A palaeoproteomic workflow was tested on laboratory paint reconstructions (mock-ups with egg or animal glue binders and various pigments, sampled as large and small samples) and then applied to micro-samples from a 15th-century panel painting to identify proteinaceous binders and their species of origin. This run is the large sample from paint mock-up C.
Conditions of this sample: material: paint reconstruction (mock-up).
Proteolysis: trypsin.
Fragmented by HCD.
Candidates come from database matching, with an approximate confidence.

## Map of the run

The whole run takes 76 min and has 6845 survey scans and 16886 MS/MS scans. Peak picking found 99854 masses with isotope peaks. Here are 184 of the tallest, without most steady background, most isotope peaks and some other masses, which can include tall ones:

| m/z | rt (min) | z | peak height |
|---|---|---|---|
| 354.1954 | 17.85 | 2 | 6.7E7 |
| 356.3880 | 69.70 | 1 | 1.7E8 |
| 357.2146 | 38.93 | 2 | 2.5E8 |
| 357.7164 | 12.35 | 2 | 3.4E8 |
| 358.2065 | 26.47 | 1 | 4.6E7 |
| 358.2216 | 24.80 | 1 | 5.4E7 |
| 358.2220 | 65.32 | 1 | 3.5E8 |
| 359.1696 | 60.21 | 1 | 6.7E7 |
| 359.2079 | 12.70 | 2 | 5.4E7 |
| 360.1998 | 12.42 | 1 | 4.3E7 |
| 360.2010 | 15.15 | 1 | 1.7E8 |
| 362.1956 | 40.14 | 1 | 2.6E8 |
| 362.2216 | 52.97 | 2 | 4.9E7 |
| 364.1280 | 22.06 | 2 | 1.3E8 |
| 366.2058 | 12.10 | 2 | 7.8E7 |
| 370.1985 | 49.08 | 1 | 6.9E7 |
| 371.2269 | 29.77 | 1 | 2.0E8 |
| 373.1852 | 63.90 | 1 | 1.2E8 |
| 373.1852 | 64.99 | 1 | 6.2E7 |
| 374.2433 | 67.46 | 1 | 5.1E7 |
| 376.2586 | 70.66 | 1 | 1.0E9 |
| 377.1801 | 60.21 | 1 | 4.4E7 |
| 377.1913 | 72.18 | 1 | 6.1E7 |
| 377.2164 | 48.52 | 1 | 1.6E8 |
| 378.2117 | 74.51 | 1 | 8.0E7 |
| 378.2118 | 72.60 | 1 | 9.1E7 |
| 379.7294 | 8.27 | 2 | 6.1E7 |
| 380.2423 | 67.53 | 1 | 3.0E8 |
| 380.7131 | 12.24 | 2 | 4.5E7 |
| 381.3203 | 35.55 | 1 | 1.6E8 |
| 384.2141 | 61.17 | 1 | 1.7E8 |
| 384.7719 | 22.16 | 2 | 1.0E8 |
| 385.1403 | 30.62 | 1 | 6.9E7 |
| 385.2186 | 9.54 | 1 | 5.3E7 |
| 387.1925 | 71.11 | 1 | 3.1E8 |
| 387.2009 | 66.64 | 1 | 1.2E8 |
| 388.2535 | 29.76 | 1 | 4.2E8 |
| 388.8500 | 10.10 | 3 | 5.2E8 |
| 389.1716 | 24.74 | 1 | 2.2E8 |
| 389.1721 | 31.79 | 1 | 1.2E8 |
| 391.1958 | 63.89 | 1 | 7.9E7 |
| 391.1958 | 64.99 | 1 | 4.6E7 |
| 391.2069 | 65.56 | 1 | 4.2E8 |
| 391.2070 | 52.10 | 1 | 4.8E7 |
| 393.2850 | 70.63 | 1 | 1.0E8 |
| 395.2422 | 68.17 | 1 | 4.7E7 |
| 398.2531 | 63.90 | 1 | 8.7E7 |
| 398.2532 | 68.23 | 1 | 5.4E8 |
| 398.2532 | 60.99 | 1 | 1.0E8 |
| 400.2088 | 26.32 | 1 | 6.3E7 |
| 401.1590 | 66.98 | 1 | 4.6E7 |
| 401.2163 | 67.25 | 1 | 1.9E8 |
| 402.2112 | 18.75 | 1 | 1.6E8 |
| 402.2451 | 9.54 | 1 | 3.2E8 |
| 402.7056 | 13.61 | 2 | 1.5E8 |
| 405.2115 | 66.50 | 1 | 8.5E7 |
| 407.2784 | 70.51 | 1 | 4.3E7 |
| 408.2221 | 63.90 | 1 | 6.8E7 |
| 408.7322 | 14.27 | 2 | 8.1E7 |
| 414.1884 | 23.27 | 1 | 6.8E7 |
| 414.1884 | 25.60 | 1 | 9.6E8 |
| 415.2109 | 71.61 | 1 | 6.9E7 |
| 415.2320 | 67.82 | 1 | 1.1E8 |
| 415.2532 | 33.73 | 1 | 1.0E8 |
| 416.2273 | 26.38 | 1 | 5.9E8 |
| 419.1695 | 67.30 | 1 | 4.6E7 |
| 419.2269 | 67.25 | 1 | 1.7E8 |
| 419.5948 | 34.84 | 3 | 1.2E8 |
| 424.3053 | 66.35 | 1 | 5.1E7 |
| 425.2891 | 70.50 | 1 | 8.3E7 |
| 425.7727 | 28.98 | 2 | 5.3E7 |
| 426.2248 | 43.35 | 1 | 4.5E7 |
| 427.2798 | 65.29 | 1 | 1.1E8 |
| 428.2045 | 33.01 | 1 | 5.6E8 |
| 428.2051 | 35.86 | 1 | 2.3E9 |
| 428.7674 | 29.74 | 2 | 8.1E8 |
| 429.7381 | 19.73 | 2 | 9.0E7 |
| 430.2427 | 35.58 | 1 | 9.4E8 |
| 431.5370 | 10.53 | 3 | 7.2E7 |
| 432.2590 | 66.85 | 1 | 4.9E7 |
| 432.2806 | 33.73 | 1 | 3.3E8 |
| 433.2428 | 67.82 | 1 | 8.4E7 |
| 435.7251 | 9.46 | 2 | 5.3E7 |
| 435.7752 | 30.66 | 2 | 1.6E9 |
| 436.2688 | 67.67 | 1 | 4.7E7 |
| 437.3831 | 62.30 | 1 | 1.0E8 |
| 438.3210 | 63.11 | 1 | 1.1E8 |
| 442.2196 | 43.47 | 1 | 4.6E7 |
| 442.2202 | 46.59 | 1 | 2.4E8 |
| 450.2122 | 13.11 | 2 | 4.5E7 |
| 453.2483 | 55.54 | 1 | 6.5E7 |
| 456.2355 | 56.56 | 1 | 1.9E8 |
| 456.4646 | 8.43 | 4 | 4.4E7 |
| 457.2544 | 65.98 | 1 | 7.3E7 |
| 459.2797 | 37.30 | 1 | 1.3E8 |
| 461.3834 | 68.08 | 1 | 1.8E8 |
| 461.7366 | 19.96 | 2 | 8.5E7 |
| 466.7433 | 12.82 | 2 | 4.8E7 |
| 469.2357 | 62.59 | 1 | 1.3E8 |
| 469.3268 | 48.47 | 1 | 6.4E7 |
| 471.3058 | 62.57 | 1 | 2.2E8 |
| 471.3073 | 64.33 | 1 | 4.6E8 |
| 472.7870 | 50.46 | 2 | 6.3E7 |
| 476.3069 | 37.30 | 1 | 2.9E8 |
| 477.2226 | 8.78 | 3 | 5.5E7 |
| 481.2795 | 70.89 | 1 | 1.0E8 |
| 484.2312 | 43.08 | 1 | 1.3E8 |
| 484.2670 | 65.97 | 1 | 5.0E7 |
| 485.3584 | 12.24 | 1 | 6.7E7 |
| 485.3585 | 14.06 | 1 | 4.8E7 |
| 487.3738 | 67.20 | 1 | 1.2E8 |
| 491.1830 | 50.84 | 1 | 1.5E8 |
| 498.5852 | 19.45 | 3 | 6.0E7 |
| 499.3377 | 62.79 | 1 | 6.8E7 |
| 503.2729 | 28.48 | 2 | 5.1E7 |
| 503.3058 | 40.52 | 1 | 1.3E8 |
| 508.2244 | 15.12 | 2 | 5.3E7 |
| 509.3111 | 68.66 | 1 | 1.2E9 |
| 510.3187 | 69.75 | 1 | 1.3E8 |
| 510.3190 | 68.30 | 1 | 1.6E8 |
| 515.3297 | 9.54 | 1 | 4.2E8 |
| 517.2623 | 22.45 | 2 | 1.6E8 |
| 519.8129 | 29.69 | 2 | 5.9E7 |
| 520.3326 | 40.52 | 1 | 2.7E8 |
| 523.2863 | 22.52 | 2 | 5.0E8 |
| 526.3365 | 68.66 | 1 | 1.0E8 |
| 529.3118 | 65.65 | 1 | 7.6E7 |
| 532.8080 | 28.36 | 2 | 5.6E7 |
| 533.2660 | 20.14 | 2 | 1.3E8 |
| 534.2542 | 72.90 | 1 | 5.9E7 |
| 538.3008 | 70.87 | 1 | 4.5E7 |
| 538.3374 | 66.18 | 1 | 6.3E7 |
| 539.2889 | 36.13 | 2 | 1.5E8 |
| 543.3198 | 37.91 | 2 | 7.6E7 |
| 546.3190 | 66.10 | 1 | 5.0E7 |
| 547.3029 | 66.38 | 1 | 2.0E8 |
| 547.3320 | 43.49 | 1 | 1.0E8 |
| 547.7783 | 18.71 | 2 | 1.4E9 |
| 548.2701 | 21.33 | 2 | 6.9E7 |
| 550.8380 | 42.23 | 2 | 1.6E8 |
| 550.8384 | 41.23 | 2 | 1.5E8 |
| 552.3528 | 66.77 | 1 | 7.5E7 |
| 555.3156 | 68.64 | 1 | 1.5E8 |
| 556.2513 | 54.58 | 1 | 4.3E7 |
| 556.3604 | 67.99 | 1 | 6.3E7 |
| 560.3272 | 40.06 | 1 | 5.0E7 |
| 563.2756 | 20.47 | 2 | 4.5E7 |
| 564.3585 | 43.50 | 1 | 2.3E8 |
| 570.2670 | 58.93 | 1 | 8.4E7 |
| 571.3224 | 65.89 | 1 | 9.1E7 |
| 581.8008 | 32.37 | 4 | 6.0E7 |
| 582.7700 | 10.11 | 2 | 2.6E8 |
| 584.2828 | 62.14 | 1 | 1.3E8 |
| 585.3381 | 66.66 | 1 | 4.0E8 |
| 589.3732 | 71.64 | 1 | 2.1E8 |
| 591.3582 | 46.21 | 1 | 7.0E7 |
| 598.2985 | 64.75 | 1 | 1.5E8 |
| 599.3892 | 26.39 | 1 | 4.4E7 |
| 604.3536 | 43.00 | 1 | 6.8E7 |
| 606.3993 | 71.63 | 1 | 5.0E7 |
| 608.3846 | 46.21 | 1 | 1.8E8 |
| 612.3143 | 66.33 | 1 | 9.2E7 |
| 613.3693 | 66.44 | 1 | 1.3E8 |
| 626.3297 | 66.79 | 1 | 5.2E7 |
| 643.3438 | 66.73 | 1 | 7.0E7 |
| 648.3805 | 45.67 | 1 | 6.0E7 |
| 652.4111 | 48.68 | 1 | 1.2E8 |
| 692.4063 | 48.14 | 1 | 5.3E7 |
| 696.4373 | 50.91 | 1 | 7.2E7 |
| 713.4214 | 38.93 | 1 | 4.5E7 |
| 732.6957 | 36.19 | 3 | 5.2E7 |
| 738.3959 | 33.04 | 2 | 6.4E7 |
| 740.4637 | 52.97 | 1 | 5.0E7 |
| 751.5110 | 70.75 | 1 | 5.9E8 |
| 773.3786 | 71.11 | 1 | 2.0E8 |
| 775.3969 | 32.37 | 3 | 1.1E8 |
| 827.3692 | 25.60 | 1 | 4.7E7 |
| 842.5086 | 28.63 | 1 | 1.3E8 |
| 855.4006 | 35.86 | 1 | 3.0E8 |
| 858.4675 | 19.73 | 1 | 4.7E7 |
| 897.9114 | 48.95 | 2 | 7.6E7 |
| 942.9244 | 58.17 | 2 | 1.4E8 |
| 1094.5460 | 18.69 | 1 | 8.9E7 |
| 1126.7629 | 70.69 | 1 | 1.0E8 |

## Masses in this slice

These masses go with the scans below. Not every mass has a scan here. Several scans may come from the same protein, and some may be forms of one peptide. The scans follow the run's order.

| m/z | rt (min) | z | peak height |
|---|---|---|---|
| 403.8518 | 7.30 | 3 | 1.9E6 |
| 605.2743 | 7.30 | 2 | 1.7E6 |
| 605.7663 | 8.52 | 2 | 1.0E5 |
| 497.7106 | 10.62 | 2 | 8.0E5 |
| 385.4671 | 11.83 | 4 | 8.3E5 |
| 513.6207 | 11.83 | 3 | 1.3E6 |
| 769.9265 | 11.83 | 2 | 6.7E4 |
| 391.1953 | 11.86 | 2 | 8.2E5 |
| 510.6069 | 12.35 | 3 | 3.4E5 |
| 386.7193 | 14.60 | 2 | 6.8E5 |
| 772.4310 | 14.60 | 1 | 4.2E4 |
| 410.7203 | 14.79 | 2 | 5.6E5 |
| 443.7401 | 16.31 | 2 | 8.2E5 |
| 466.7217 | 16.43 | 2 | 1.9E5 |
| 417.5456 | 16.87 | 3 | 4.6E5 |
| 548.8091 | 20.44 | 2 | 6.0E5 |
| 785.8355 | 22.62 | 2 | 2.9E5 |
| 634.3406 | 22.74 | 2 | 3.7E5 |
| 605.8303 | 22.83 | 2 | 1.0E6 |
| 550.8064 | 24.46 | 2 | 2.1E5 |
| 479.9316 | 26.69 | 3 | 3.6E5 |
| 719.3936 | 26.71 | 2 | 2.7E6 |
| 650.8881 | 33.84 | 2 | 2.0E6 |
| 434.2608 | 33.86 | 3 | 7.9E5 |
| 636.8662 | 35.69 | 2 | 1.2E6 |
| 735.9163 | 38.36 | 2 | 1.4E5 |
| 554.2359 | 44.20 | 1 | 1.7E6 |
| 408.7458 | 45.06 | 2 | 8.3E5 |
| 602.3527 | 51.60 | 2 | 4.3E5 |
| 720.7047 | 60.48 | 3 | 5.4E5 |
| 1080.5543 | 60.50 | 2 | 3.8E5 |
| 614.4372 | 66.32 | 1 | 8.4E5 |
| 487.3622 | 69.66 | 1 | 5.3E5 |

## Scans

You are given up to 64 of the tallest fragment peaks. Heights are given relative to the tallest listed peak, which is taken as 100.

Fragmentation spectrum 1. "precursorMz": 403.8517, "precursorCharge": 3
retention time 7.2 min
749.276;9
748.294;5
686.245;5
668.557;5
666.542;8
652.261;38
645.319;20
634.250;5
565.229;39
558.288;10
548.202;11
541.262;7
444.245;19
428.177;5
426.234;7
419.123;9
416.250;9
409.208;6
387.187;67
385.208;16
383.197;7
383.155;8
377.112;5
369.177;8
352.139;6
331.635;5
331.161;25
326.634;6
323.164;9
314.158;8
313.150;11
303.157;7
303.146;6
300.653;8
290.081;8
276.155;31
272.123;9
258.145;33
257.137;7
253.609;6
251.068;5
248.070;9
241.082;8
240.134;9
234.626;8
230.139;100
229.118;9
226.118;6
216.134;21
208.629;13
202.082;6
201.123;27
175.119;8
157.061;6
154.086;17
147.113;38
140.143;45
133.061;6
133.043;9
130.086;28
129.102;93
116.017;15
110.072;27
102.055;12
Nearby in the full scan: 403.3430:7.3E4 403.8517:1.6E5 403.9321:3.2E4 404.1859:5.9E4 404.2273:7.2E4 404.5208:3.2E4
Putative peptide: SKDLNSC(cam)EEK
Assignment confidence: secure
Protein: Vitellogenin-1 (VTG1, P87498, Gallus gallus)
Fragment matches:
mz,ion
102.06,imm. E
129.10,y1-H2O
130.09,y1-NH3
133.04,imm. C(cam)
147.11,y1
201.12,int. DL-CO
202.08,int. NS
216.13,b2
229.12,int. DL
248.07,int. SC(cam)
258.15,y2-H2O
276.16,y2
290.08,int. C(cam)E
313.15,b3-H2O
314.16,b6-H2O^2
323.16,b6^2
326.63,y5^2
331.16,b3
377.11,int. SC(cam)E
387.19,y3-H2O
416.25,a4
419.12,int. C(cam)EE
426.23,b4-H2O
444.25,b4
541.26,b5-NH3
548.20,y4-NH3
558.29,b5
565.23,y4
634.25,y5-H2O
645.32,b6
652.26,y5
748.29,y6-H2O
749.28,y6-NH3

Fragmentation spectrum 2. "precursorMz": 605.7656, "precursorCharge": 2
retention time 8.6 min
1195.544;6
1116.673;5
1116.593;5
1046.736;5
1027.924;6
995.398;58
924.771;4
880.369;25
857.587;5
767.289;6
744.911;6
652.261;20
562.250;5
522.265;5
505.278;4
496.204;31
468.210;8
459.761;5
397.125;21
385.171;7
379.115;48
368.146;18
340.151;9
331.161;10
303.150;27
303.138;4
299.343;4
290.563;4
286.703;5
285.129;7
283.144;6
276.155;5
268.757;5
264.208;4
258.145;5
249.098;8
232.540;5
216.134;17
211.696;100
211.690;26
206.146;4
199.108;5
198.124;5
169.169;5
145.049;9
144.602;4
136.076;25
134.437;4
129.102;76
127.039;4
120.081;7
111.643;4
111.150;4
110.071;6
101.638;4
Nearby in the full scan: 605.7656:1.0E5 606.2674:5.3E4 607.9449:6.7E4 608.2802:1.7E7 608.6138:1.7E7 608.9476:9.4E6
Compared with scan 1, the neutral mass is about 0.98 Da heavier. Recurring here: scan 1's b2, b3, y2 and y5.
Putative peptide: SKDLN(deam)SC(cam)EEK
Assignment confidence: secure
Protein: Vitellogenin-1 (VTG1, P87498, Gallus gallus)
Fragment matches:
mz,ion
129.10,y1-H2O
198.12,b2-H2O
199.11,b2-NH3
216.13,b2
258.15,y2-H2O
276.16,y2
331.16,b3
562.25,y9^2
652.26,y5
767.29,y6
880.37,y7
995.40,y8

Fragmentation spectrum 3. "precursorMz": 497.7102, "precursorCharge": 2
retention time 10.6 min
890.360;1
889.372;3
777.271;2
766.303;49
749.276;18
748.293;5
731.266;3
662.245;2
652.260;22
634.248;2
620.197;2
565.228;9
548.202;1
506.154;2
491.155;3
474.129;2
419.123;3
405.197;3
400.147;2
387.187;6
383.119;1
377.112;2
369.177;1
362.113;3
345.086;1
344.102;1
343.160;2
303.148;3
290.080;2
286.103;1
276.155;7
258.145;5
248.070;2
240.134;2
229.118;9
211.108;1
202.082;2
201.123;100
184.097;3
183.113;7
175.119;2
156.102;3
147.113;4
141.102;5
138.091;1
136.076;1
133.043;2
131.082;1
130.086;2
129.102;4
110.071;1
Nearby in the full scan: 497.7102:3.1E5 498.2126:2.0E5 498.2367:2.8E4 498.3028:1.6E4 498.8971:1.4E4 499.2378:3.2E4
Compared with scan 1, the neutral mass is about 215.13 Da lighter. Recurring here: that scan's y1, y2, y4 and y5. Shifted by that mass: that scan's b4 to 229.12 (b2 here), b5 to 343.16 (b3 here).
Putative peptide: DLNSC(cam)EEK
Assignment confidence: secure
Protein: Vitellogenin-1 (VTG1, P87498, Gallus gallus)
Fragment matches:
mz,ion
129.10,y1-H2O
130.09,y1-NH3
133.04,imm. C(cam)
147.11,y1
201.12,a2
202.08,int. NS
211.11,b2-H2O
229.12,b2
248.07,int. SC(cam)
258.15,y2-H2O
276.16,y2
290.08,int. C(cam)E
343.16,b3
344.10,int. NSC(cam)-H2O
362.11,int. NSC(cam)
377.11,int. SC(cam)E
387.19,y3-H2O
405.20,y3
419.12,int. C(cam)EE
491.16,int. NSC(cam)E
506.15,int. SC(cam)EE
548.20,y4-NH3
565.23,y4
634.25,y5-H2O
652.26,y5
748.29,y6-H2O
749.28,y6-NH3
766.30,y6

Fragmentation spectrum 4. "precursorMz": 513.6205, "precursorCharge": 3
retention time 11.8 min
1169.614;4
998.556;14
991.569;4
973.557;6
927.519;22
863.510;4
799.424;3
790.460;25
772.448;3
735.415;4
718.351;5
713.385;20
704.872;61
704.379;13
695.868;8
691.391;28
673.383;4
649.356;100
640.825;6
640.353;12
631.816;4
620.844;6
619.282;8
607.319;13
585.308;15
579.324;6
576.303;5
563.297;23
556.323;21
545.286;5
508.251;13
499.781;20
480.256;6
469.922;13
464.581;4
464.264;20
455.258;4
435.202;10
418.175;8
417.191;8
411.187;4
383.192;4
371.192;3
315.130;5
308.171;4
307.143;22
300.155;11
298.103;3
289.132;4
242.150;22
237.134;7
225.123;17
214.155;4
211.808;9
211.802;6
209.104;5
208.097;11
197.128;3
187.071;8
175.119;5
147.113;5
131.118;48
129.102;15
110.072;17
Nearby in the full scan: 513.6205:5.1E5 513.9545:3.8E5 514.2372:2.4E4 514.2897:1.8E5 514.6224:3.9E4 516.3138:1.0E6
Putative peptide: LQGEIAHVKKQC(cam)K
Assignment confidence: secure
Protein: Keratin, type II cytoskeletal 2 epidermal (KRT2, P35908, Homo sapiens) (or a close relative), a common contaminant
Fragment matches:
mz,ion
110.07,imm. H
129.10,y1-H2O
147.11,y1
187.07,int. GE
209.10,int. AH
214.16,a2
225.12,b2-NH3
237.13,int. HV
242.15,b2
289.13,y2-H2O
300.16,int. GEI
307.14,y2
308.17,int. AHV
315.13,int. QGE
371.19,int. GEIA
411.19,b4-NH3
417.19,y3-H2O
418.18,y3-NH3
435.20,y3
464.26,y7^2
499.78,y8^2
545.29,y4-H2O
556.32,y9^2
563.30,y4
620.84,y10^2
640.35,y11-H2O^2
649.36,y11^2
691.39,y5
704.38,y12-H2O^2
704.87,y12-NH3^2
713.39,y12^2
790.46,y6
927.52,y7
998.56,y8

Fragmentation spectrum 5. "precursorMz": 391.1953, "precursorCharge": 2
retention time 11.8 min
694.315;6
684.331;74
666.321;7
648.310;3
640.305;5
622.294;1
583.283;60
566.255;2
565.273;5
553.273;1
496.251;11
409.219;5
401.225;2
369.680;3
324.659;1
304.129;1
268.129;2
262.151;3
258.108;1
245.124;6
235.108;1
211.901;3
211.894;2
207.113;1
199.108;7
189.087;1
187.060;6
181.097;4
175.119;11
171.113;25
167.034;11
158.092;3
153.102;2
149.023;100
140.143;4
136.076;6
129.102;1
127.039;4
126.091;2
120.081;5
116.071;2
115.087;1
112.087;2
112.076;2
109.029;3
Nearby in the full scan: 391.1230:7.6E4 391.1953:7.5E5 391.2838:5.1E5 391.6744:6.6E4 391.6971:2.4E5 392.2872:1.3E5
Putative peptide: PTSSFSR
Assignment confidence: secure
Protein: Vitellogenin-1 (VTG1, P87498, Gallus gallus)
Fragment matches:
mz,ion
112.09,imm. R-NH3
120.08,imm. F
158.09,y1-NH3
171.11,a2
175.12,y1
181.10,b2-H2O
189.09,int. TS
199.11,b2
207.11,int. SF-CO
235.11,int. SF
245.12,y2-NH3
262.15,y2
268.13,b3-H2O
409.22,y3
496.25,y4
565.27,y5-H2O
566.26,y5-NH3
583.28,y5
666.32,y6-H2O
684.33,y6

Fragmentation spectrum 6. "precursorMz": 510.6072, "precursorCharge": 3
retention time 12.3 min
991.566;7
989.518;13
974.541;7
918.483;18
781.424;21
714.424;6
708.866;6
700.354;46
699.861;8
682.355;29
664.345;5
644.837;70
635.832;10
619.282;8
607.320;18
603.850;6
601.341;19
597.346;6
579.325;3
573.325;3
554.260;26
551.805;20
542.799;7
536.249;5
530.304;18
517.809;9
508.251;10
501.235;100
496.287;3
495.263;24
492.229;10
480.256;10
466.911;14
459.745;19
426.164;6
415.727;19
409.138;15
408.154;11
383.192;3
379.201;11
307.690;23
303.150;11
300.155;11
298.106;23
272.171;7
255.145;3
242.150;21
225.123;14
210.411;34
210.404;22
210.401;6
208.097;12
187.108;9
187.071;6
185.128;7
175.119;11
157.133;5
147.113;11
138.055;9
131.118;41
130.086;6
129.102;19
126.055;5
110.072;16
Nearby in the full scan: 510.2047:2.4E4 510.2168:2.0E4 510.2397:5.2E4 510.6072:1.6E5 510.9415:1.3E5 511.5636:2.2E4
Relative to scan 4, this peptide measures about 9.04 Da lighter. Shared peaks include scan 4's b2 and y1. Shifted by that mass: scan 4's y2 to 298.11, y3 to 426.16, y4 to 554.26, y5 to 682.36, y6 to 781.42.
Putative peptide: LQGEIAHVKKQC(triox)K
Assignment confidence: probable
Protein: Keratin, type II cytoskeletal 2 epidermal (KRT2, P35908, Homo sapiens) (or a close relative), a common contaminant
Fragment matches:
mz,ion
110.07,imm. H
129.10,y1-H2O
130.09,y1-NH3
147.11,y1
157.13,int. IA-CO
185.13,int. IA
187.07,int. GE
225.12,b2-NH3
242.15,b2
298.11,y2
300.16,int. GEI
408.15,y3-H2O
409.14,y3-NH3
415.73,b8-H2O^2
426.16,y3
459.75,y7^2
495.26,y8^2
536.25,y4-H2O
551.81,y9^2
554.26,y4
607.32,y10-H2O^2
635.83,y11-H2O^2
644.84,y11^2
682.36,y5
699.86,y12-H2O^2
700.35,y12-NH3^2
708.87,y12^2
781.42,y6
918.48,y7
989.52,y8

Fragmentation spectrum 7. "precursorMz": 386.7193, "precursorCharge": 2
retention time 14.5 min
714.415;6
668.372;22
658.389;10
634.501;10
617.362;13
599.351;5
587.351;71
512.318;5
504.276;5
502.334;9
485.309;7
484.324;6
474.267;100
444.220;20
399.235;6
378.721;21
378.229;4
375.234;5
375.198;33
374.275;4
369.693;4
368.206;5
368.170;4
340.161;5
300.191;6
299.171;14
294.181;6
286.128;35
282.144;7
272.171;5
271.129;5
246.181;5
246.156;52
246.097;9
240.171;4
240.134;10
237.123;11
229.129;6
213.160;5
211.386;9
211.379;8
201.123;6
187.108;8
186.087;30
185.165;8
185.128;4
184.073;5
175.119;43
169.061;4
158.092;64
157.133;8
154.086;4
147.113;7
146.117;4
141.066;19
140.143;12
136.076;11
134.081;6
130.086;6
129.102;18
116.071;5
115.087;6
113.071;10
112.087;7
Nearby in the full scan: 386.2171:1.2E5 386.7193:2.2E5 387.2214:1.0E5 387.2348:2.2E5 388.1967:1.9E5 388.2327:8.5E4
Putative peptide: NAIVEAR
Assignment confidence: secure
Protein: Vitellogenin-1 (VTG1, P87498, Gallus gallus)
Fragment matches:
mz,ion
112.09,imm. R-NH3
157.13,int. AI-CO
158.09,a2
169.06,b2-NH3
175.12,y1
185.13,int. AI
185.17,int. IV-CO
186.09,b2
213.16,int. IV
229.13,y2-NH3
246.16,y2
282.14,b3-NH3
294.18,y5^2
299.17,b3
375.20,y3
474.27,y4
587.35,y5
658.39,y6

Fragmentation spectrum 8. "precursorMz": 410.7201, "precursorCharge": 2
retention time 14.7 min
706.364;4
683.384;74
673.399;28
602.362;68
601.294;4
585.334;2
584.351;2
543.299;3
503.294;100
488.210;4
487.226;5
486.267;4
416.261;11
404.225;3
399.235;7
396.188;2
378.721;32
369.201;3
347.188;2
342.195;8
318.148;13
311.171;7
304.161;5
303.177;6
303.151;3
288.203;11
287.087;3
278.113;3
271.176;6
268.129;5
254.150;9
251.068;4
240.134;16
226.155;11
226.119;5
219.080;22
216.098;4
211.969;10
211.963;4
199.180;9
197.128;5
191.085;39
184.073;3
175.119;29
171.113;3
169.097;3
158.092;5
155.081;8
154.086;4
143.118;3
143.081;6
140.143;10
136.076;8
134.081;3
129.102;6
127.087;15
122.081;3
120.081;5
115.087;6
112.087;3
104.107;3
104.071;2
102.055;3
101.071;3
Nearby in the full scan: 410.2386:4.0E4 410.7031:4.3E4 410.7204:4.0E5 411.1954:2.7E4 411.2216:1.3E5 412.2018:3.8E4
Putative peptide: M(ox)AVSQLR
Assignment confidence: secure
Protein: Vitellogenin-1 (VTG1, P87498, Gallus gallus)
Fragment matches:
mz,ion
101.07,imm. Q
112.09,imm. R-NH3
143.12,int. AV-CO
155.08,b2-CH4SO
158.09,y1-NH3
171.11,int. AV
175.12,y1
191.09,a2
216.10,int. SQ
219.08,b2
254.15,b3-CH4SO
271.18,y2-NH3
288.20,y2
318.15,b3
378.72,precursor-CH4SO^2
399.24,y3-NH3
416.26,y3
486.27,y4-NH3
503.29,y4
584.35,y5-H2O
585.33,y5-NH3
602.36,y5
673.40,y6

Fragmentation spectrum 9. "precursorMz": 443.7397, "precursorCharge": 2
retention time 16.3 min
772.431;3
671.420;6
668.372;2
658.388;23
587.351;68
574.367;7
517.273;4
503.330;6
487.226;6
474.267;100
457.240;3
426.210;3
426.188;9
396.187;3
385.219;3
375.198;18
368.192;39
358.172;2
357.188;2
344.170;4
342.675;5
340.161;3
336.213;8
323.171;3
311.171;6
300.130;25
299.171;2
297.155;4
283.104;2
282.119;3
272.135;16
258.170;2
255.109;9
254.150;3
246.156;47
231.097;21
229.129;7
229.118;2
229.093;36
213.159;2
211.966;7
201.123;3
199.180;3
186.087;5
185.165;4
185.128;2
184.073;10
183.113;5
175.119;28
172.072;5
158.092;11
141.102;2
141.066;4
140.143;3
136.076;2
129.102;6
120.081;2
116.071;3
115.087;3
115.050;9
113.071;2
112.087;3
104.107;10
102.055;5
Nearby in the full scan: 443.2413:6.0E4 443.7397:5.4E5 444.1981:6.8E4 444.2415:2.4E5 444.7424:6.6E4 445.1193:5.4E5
Compared with scan 7, the neutral mass is about 114.04 Da heavier. Shared peaks include that scan's y1, y2, y3, y4, y5 and y6. Moved by the same mass: scan 7's b2 to 300.13 (b4 here).
Putative peptide: GGNAIVEAR
Assignment confidence: secure
Protein: Vitellogenin-1 (VTG1, P87498, Gallus gallus)
Fragment matches:
mz,ion
102.06,imm. E
112.09,imm. R-NH3
115.05,b2
158.09,y1-NH3
172.07,int. GN
175.12,y1
185.13,int. AI
185.17,int. IV-CO
186.09,int. NA
201.12,int. VE-CO
213.16,int. IV
229.09,b3
229.12,int. VE
229.13,y2-NH3
246.16,y2
272.14,a4
282.12,b4-H2O
283.10,b4-NH3
299.17,int. NAI
300.13,b4
357.19,y3-H2O
358.17,y3-NH3
375.20,y3
396.19,b5-NH3
457.24,y4-NH3
474.27,y4
587.35,y5
658.39,y6
772.43,y7

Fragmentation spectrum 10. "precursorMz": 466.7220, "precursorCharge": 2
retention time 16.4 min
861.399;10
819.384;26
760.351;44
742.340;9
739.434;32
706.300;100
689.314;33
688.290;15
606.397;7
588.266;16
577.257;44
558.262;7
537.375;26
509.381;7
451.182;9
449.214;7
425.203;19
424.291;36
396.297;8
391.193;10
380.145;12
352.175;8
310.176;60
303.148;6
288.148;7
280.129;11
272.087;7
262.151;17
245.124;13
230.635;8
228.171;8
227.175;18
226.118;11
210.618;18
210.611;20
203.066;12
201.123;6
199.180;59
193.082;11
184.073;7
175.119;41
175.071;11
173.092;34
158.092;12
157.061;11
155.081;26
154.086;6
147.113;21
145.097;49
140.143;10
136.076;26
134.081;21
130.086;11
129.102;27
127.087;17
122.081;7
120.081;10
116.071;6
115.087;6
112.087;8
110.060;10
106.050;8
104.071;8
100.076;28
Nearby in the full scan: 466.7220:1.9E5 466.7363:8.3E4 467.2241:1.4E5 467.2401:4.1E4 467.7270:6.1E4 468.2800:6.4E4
Putative peptide: ATATYN(deam)YK
Assignment confidence: secure
Protein: Vitellogenin-1 (VTG1, P87498, Gallus gallus)
Fragment matches:
mz,ion
129.10,y1-H2O
130.09,y1-NH3
136.08,imm. Y
145.10,a2
147.11,y1
155.08,b2-H2O
173.09,b2
226.12,b3-H2O
310.18,y2
380.15,int. TYN(deam)
425.20,y3
451.18,int. ATYN(deam)
588.27,y4
689.31,y5
742.34,y6-H2O
760.35,y6
861.40,y7

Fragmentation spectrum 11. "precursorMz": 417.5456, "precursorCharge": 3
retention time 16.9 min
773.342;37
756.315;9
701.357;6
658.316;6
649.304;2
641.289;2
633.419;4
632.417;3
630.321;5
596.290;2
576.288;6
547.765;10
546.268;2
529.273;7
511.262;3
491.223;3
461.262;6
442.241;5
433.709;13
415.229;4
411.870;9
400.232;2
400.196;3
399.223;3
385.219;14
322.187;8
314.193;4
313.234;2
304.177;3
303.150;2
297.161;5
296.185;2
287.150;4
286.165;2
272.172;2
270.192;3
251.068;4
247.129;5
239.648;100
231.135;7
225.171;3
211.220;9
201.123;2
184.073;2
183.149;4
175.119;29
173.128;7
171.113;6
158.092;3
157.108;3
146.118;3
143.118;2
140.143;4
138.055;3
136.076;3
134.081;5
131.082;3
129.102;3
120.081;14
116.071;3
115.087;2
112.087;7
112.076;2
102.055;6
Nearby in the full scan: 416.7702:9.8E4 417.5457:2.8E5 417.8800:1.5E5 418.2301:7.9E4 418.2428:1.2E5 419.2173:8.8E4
Putative peptide: RLDGSEDFRR
Assignment confidence: secure
Protein: Fibrinogen gamma chain (O93568, Gallus gallus)
Fragment matches:
mz,ion
102.06,imm. E
112.09,imm. R-NH3
120.08,imm. F
157.11,y1-H2O
158.09,y1-NH3
175.12,y1
231.14,y3-NH3^2
239.65,y3^2
270.19,b2
297.16,y4^2
304.18,int. FR
314.19,y2-NH3
385.22,b3
411.87,precursor-NH3^3
433.71,y7^2
442.24,b4
461.26,y3-NH3
491.22,y8^2
511.26,b5-H2O
529.27,b5
547.77,y9^2
576.29,y4-NH3
630.32,a6
641.29,b6-NH3
658.32,b6
756.32,b7-NH3
773.34,b7

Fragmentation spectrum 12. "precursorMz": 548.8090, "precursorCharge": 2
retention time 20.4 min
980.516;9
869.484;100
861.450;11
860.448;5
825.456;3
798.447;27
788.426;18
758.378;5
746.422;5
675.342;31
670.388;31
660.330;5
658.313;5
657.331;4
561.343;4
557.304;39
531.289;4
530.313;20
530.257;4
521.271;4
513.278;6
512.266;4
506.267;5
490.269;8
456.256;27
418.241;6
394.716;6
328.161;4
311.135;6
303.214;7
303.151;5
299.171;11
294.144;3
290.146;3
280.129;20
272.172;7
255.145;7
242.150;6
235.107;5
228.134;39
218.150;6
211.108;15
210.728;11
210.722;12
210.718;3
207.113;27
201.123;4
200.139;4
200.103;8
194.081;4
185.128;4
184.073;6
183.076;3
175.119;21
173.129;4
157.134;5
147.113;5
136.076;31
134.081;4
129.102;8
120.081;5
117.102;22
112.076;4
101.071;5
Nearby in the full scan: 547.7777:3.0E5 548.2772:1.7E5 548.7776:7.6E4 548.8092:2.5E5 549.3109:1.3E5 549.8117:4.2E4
Putative peptide: VQAQITPSPR
Assignment confidence: secure
Protein: Vitellogenin-1 (VTG1, P87498, Gallus gallus)
Fragment matches:
mz,ion
101.07,imm. Q
175.12,y1
200.10,int. QA
200.14,a2
211.11,b2-NH3
228.13,b2
242.15,int. QI
255.15,y2-NH3
272.17,y2
299.17,b3
328.16,int. QAQ
456.26,y4
490.27,y9-H2O^2
557.30,y5
670.39,y6
798.45,y7
869.48,y8
980.52,y9-NH3

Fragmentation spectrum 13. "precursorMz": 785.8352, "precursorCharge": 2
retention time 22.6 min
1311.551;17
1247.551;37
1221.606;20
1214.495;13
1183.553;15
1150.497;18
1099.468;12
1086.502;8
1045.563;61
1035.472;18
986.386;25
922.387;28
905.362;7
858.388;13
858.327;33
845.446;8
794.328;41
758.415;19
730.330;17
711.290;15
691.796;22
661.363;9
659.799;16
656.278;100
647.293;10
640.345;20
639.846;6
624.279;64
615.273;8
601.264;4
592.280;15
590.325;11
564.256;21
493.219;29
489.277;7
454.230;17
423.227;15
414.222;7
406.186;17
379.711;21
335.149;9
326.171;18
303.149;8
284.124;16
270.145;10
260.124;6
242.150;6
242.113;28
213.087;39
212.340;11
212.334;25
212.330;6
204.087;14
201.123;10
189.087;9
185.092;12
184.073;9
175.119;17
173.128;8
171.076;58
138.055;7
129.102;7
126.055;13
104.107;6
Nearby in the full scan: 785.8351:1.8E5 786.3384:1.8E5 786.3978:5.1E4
Putative peptide: STAPDLQM(ox)M(ox)ASAC(cam)R
Assignment confidence: secure
Protein: Vitellogenin-1 (VTG1, P87498, Gallus gallus)
Fragment matches:
mz,ion
171.08,b2-H2O
175.12,y1
189.09,b2
242.11,b3-H2O
260.12,b3
270.15,int. TAP
284.12,int. APD
326.17,int. PDL
335.15,y2
406.19,y3
454.23,int. PDLQ
493.22,y4
564.26,y5
601.26,int. PDLQM(ox)
624.28,y11-CH4SO^2
647.29,y6-CH4SO
656.28,y11^2
659.80,y12-CH4SO^2
691.80,y12^2
711.29,y6
794.33,y7-CH4SO
858.33,y7
922.39,y8-CH4SO
986.39,y8
1035.47,y9-CH4SO
1099.47,y9
1150.50,y10-CH4SO
1214.50,y10
1247.55,y11-CH4SO
1311.55,y11

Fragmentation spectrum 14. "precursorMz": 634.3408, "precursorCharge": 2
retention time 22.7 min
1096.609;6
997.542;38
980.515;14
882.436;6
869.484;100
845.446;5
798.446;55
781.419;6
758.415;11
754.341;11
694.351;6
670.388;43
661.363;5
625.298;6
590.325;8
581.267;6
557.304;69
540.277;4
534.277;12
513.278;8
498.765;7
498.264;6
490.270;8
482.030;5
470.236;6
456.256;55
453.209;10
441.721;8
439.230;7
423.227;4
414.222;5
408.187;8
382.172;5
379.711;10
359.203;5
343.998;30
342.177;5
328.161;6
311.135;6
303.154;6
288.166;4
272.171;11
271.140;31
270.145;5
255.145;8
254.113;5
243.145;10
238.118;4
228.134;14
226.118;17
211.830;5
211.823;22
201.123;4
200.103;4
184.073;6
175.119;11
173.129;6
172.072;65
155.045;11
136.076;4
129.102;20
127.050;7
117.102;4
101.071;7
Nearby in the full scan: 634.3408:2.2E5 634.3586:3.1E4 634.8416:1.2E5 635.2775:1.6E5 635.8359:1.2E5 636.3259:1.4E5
Relative to scan 12, this peptide measures about 171.06 Da heavier. The peaks in common include that scan's y1, y2, y4, y5, y6, y7 and y8. Shifted by that mass: that scan's b3 to 470.24 (b5 here).
Putative peptide: GNVQAQITPSPR
Assignment confidence: secure
Protein: Vitellogenin-1 (VTG1, P87498, Gallus gallus)
Fragment matches:
mz,ion
101.07,imm. Q
155.05,b2-NH3
172.07,b2
175.12,y1
200.10,int. QA
228.13,int. VQ
243.15,a3
254.11,b3-NH3
255.15,y2-NH3
271.14,b3
272.17,y2
328.16,int. QAQ
342.18,y3-NH3
359.20,y3
382.17,b4-NH3
439.23,y4-NH3
453.21,b5-NH3
456.26,y4
470.24,b5
490.27,y9-H2O^2
540.28,y5-NH3
557.30,y5
581.27,b6-NH3
670.39,y6
694.35,b7-NH3
781.42,y7-NH3
798.45,y7
869.48,y8
980.52,y9-NH3
997.54,y9
1096.61,y10

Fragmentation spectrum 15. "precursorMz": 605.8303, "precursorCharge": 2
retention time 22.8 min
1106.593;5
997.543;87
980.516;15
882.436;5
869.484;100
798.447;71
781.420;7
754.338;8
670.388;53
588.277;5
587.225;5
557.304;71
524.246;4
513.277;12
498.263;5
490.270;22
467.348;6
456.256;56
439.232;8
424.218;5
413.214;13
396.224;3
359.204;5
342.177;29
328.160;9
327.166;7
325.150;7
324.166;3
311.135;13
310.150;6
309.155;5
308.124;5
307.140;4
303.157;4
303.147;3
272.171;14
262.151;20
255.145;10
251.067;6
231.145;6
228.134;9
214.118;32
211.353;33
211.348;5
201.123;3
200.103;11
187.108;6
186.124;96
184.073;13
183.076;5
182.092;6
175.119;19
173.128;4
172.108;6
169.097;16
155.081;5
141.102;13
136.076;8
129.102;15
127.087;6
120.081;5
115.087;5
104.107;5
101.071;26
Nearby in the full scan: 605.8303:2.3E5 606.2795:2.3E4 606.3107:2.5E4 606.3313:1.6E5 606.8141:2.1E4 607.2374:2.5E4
Relative to scan 14, this peptide measures about 57.02 Da lighter. Shared peaks include scan 14's y2, y3, y4, y5, y6, y7, y8 and y9. Shifted by that mass: scan 14's b3 to 214.12 (b2 here), b5 to 413.21 (b4 here).
Putative peptide: NVQAQITPSPR
Assignment confidence: secure
Protein: Vitellogenin-1 (VTG1, P87498, Gallus gallus)
Fragment matches:
mz,ion
101.07,imm. Q
172.11,int. QA-CO
175.12,y1
186.12,a2
200.10,int. QA
214.12,b2
228.13,int. VQ
255.15,y2-NH3
272.17,y2
324.17,b3-H2O
325.15,b3-NH3
328.16,int. QAQ
342.18,b3
359.20,y3
413.21,b4
439.23,y4-NH3
456.26,y4
490.27,y9-H2O^2
524.25,b5-NH3
557.30,y5
670.39,y6
781.42,y7-NH3
798.45,y7
869.48,y8
980.52,y9-NH3
997.54,y9

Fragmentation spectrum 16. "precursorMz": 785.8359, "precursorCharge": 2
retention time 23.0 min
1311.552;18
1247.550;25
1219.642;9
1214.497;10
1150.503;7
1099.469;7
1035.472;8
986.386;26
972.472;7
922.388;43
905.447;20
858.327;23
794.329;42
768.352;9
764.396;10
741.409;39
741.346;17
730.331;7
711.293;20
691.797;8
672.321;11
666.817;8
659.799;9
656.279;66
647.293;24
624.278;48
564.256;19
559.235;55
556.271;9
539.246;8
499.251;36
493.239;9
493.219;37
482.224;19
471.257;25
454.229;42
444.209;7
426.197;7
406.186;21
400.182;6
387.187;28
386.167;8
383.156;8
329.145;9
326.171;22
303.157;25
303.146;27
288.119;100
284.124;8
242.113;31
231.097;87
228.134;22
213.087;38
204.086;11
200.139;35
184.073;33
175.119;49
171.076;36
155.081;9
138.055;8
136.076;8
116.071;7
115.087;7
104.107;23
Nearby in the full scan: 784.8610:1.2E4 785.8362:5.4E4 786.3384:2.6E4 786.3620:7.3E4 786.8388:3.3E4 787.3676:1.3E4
The same precursor as scan 13 and at about the same time. The peaks in common include scan 13's y6, y7, y8, y9, y10, y11, y11^2 and y12^2.
Putative peptide: STAPDLQM(ox)M(ox)ASAC(cam)R
Assignment confidence: secure
Protein: Vitellogenin-1 (VTG1, P87498, Gallus gallus)
Fragment matches:
mz,ion
171.08,b2-H2O
175.12,y1
242.11,b3-H2O
284.12,int. APD
326.17,int. PDL
406.19,y3
454.23,int. PDLQ
493.22,y4
564.26,y5
624.28,y11-CH4SO^2
647.29,y6-CH4SO
656.28,y11^2
659.80,y12-CH4SO^2
691.80,y12^2
711.29,y6
794.33,y7-CH4SO
858.33,y7
922.39,y8-CH4SO
986.39,y8
1035.47,y9-CH4SO
1099.47,y9
1150.50,y10-CH4SO
1214.50,y10
1247.55,y11-CH4SO
1311.55,y11

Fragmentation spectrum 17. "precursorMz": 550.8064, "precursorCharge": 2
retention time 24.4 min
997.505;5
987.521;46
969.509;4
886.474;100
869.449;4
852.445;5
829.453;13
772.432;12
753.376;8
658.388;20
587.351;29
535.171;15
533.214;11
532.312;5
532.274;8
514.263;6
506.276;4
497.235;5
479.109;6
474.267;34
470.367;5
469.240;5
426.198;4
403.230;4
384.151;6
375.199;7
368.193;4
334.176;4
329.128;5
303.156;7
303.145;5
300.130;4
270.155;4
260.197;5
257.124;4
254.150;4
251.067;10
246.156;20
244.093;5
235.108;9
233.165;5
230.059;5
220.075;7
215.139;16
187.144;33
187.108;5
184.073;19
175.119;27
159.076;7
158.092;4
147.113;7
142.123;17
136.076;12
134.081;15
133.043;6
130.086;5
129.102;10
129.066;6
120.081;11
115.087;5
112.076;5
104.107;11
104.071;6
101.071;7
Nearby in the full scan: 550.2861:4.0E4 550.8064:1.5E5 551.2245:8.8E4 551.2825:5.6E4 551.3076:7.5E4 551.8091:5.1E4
Relative to scan 9, this peptide measures about 214.13 Da heavier. Recurring here: that scan's y1, y2, y3, y4, y5, y6 and y7. Moved by the same mass: that scan's b4 to 514.26 (b6 here).
Putative peptide: ITGGNAIVEAR
Assignment confidence: secure
Protein: Vitellogenin-1 (VTG1, P87498, Gallus gallus)
Fragment matches:
mz,ion
158.09,y1-NH3
159.08,int. TG
175.12,y1
187.14,a2
215.14,b2
246.16,y2
254.15,b3-H2O
300.13,int. GGNA
375.20,y3
426.20,b5-NH3
474.27,y4
497.24,b6-NH3
514.26,b6
587.35,y5
658.39,y6
772.43,y7
829.45,y8
869.45,y9-NH3
886.47,y9
969.51,y10-H2O
987.52,y10

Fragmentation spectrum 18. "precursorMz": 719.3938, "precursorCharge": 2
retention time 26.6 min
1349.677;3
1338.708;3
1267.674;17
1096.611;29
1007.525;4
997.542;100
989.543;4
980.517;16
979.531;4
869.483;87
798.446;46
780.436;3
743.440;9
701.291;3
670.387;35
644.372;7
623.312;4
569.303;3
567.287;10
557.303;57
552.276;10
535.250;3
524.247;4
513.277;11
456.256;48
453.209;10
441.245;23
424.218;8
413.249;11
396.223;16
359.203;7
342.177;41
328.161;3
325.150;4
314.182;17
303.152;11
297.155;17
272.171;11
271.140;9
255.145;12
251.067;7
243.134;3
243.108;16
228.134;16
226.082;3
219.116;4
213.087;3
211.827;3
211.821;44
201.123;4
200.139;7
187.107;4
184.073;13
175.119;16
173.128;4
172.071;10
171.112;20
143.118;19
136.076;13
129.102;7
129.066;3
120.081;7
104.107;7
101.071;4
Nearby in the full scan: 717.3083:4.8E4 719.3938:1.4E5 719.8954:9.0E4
Relative to scan 14, the neutral mass is about 170.11 Da heavier. Recurring here: that scan's y3, y4, y5, y6, y7, y8, y9 and y10. Shifted by that mass: scan 14's b2 to 342.18 (b4 here), b3 to 441.25 (b5 here).
Putative peptide: VAGNVQAQITPSPR
Assignment confidence: secure
Protein: Vitellogenin-1 (VTG1, P87498, Gallus gallus)
Fragment matches:
mz,ion
101.07,imm. Q
129.07,int. AG
143.12,a2
171.11,b2
172.07,int. GN
175.12,y1
200.14,a3
228.13,b3
243.11,int. AGN
255.15,y2-NH3
271.14,int. GNV
272.17,y2
314.18,a4
325.15,b4-NH3
328.16,int. QAQ
342.18,b4
359.20,y3
413.25,a5
424.22,b5-NH3
441.25,b5
456.26,y4
552.28,b6-NH3
557.30,y5
569.30,b6
623.31,b7-NH3
670.39,y6
780.44,y7-H2O
798.45,y7
869.48,y8
979.53,y9-H2O
980.52,y9-NH3
997.54,y9
1096.61,y10
1267.67,y12
1338.71,y13

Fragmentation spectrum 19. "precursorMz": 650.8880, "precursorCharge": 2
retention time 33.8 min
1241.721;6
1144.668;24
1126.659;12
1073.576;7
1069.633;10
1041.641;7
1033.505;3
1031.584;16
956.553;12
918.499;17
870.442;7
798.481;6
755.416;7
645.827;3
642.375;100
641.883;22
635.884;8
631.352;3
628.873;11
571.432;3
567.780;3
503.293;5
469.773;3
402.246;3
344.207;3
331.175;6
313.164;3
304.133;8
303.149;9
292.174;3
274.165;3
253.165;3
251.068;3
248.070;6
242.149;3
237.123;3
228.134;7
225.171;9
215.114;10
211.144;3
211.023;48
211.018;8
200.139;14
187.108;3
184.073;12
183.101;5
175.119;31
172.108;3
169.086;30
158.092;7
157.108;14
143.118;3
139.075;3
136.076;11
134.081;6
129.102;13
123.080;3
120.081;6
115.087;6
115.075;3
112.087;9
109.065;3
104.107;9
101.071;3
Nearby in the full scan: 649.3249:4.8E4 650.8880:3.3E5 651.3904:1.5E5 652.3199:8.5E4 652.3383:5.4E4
Putative peptide: RLISSLQTGIGR
Assignment confidence: secure
Protein: Vitellogenin-1 (VTG1, P87498, Gallus gallus)
Fragment matches:
mz,ion
101.07,imm. Q
112.09,imm. R-NH3
157.11,y1-H2O
158.09,y1-NH3
175.12,y1
215.11,y2-NH3
228.13,int. GIG
242.15,int. LQ
253.17,b2-NH3
402.25,y4
469.77,b9-H2O^2
503.29,y5
631.35,y6
641.88,precursor-H2O^2
642.38,precursor-NH3^2
798.48,b7
918.50,y9
956.55,b9
1031.58,y10
1041.64,a10
1069.63,b10
1126.66,b11
1144.67,y11

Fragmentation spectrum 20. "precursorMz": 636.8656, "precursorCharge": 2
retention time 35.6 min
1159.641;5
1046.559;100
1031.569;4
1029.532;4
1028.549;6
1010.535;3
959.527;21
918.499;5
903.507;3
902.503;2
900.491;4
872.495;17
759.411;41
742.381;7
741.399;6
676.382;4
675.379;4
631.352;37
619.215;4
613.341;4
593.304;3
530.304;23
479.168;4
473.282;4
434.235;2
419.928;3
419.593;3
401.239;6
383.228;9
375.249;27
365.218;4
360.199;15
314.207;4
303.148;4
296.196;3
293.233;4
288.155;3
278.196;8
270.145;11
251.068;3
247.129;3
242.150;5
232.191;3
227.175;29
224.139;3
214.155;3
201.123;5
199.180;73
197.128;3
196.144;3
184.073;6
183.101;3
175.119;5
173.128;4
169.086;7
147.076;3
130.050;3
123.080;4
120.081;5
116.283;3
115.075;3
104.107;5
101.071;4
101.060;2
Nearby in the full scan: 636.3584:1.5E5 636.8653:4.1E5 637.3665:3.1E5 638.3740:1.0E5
Putative peptide: LISSLQTGIGRQ
Assignment confidence: secure
Protein: Vitellogenin-1 (VTG1, P87498, Gallus gallus)
Fragment matches:
mz,ion
101.07,imm. Q
130.05,y1-NH3
147.08,y1
173.13,int. IS-CO
199.18,a2
201.12,int. IS
214.16,int. LQ-CO
227.18,b2
242.15,int. LQ
270.15,int. ISS-H2O
288.16,int. ISS
296.20,b3-H2O
314.21,b3
360.20,y3
383.23,b4-H2O
401.24,b4
473.28,y4
530.30,y5
613.34,y6-H2O
631.35,y6
741.40,y7-H2O
742.38,y7-NH3
759.41,y7
872.50,y8
959.53,y9
1028.55,y10-H2O
1029.53,y10-NH3
1046.56,y10
1159.64,y11

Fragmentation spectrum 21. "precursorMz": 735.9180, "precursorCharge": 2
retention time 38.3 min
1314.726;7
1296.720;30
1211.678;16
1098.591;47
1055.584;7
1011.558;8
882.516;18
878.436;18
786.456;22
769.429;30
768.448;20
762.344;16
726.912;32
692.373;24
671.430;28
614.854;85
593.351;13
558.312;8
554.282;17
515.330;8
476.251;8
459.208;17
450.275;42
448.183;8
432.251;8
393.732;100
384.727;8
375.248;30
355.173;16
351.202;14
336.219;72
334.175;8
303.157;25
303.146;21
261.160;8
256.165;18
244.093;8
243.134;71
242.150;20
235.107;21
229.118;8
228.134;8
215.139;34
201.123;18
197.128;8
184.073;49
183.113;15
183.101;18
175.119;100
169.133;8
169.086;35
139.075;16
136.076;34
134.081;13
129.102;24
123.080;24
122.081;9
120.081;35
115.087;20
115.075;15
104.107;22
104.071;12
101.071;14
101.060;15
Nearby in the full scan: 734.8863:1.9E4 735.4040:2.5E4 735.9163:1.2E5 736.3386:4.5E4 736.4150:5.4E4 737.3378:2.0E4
Putative peptide: IEISELN(deam)RVIQR
Assignment confidence: secure
Protein: Keratin, type II cytoskeletal 2 epidermal (KRT2, P35908, Homo sapiens) (or a close relative), a common contaminant
Fragment matches:
mz,ion
101.07,imm. Q
175.12,y1
183.11,int. IS-H2O
201.12,int. IS
215.14,a2
229.12,int. LN(deam)
242.15,int. IQ
243.13,b2
393.73,y6^2
450.28,y7^2
459.21,int. EISE
515.33,y4
554.28,b5-H2O
558.31,y9^2
614.85,y10^2
671.43,y5
726.91,precursor-H2O^2
769.43,y6-NH3
786.46,y6
882.52,y7-NH3
1011.56,y8-NH3
1098.59,y9-NH3
1211.68,y10-NH3
1296.72,b11

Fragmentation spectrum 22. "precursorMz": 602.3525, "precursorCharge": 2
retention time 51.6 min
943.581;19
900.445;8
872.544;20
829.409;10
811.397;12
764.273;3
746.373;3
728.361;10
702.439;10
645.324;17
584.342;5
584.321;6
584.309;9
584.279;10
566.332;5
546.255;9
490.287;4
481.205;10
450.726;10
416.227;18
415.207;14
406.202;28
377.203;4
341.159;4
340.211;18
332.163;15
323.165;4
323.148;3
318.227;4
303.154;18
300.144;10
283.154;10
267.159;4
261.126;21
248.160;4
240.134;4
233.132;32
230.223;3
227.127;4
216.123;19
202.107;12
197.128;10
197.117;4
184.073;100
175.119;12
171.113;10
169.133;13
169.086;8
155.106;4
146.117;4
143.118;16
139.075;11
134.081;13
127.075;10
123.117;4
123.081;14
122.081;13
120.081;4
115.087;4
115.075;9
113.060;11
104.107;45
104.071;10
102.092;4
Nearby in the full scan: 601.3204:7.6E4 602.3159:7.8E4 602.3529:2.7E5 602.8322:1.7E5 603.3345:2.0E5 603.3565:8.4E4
Putative peptide: M(ox)LAAVVLLETK
Assignment confidence: secure
Protein: Vitellogenin-1 (VTG1, P87498, Gallus gallus)
Fragment matches:
mz,ion
197.13,b2-CH4SO
233.13,a2
248.16,y2
261.13,b2
332.16,b3
377.20,y3
490.29,y4
702.44,y6
872.54,y8
943.58,y9

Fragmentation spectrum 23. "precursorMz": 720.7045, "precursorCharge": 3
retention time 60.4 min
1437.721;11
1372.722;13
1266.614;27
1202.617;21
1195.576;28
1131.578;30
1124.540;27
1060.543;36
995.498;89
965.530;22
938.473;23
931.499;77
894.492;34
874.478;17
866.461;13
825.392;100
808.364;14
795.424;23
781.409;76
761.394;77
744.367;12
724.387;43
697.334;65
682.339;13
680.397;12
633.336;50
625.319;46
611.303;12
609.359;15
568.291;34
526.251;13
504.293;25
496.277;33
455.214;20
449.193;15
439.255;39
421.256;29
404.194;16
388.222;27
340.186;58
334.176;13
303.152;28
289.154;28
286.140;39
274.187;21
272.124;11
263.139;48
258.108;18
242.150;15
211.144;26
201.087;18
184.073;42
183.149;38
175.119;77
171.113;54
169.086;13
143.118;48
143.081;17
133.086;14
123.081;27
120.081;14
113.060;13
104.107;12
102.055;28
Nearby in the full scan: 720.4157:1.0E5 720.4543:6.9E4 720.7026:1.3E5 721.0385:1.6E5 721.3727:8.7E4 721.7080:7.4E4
Putative peptide: VADPIEVGIAAEGLQEM(ox)FVR
Assignment confidence: secure
Protein: Vitellogenin-1 (VTG1, P87498, Gallus gallus)
Fragment matches:
mz,ion
102.06,imm. E
120.08,imm. F
143.08,int. AA
143.12,a2
171.11,b2
175.12,y1
183.15,int. PI-CO
201.09,int. AE
211.14,int. PI
242.15,int. LQ
258.11,int. QE
272.12,int. AAE
274.19,y2
286.14,b3
340.19,int. PIE
404.19,y6-H2O^2
421.26,y3
439.26,int. PIEV
455.21,int. DPIE
496.28,b5
504.29,y4-CH4SO
568.29,y4
609.36,int. PIEVGI
625.32,b6
633.34,y5-CH4SO
697.33,y5
724.39,b7
761.39,y6-CH4SO
781.41,b8
808.36,y6-NH3
825.39,y6
874.48,y7-CH4SO
894.49,b9
931.50,y8-CH4SO
938.47,y7
965.53,b10
995.50,y8
1060.54,y9-CH4SO
1124.54,y9
1131.58,y10-CH4SO
1195.58,y10
1202.62,y11-CH4SO
1266.61,y11
1372.72,y13-CH4SO

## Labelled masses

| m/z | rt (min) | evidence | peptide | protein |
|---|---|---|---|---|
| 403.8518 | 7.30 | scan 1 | SKDLNSC(cam)EEK | VTG1 |
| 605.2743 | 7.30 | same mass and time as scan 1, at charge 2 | SKDLNSC(cam)EEK | VTG1 |
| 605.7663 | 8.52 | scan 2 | SKDLN(deam)SC(cam)EEK | VTG1 |
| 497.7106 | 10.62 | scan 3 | DLNSC(cam)EEK | VTG1 |
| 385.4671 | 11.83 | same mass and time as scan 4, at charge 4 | LQGEIAHVKKQC(cam)K | KRT2 of Homo sapiens (or a close relative), a contaminant |
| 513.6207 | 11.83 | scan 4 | LQGEIAHVKKQC(cam)K | KRT2 of Homo sapiens (or a close relative), a contaminant |
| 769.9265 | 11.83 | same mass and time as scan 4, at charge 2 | LQGEIAHVKKQC(cam)K | KRT2 of Homo sapiens (or a close relative), a contaminant |
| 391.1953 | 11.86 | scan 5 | PTSSFSR | VTG1 |
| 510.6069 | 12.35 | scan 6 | LQGEIAHVKKQC(triox)K | KRT2 of Homo sapiens (or a close relative), a contaminant |
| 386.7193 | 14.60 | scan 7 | NAIVEAR | VTG1 |
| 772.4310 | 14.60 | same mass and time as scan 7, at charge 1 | NAIVEAR | VTG1 |
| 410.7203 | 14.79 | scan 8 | M(ox)AVSQLR | VTG1 |
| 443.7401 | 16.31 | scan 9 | GGNAIVEAR | VTG1 |
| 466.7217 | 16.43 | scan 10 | ATATYN(deam)YK | VTG1 |
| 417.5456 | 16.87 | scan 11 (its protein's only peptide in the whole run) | RLDGSEDFRR | Fibrinogen gamma chain (O93568) (rests on one peptide) |
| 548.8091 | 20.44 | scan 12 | VQAQITPSPR | VTG1 |
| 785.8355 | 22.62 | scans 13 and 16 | STAPDLQM(ox)M(ox)ASAC(cam)R | VTG1 |
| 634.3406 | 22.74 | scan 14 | GNVQAQITPSPR | VTG1 |
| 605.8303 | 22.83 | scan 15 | NVQAQITPSPR | VTG1 |
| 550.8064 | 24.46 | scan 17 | ITGGNAIVEAR | VTG1 |
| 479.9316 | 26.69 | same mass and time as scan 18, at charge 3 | VAGNVQAQITPSPR | VTG1 |
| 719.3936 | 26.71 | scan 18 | VAGNVQAQITPSPR | VTG1 |
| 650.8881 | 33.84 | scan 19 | RLISSLQTGIGR | VTG1 |
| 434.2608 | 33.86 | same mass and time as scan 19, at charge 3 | RLISSLQTGIGR | VTG1 |
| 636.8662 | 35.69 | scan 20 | LISSLQTGIGRQ | VTG1 |
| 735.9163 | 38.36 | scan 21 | IEISELN(deam)RVIQR | KRT2 of Homo sapiens (or a close relative), a contaminant |
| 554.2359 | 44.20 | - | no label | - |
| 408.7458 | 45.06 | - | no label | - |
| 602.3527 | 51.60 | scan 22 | M(ox)LAAVVLLETK | VTG1 |
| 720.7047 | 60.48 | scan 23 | VADPIEVGIAAEGLQEM(ox)FVR | VTG1 |
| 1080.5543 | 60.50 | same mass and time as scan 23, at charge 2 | VADPIEVGIAAEGLQEM(ox)FVR | VTG1 |
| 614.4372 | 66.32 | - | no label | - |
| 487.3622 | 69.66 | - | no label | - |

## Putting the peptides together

- Scans 1, 2, 3, 5, 7, 8, 9, 10, 12, 13, 14, 15, 16, 17, 18, 19, 20, 22 and 23: 17 peptides of Vitellogenin-1 (VTG1, P87498, Gallus gallus). These scans cover residues 85-91, 182-191, 216-223, 250-260, 552-562, 597-610, 661-667, 674-693, 767-779 and 813-826 of its 1912 residues.
- Scans 4, 6 and 21: 2 peptides of Keratin, type II cytoskeletal 2 epidermal (KRT2, P35908, Homo sapiens), a common contaminant. These scans cover residues 394-418 of its 639 residues.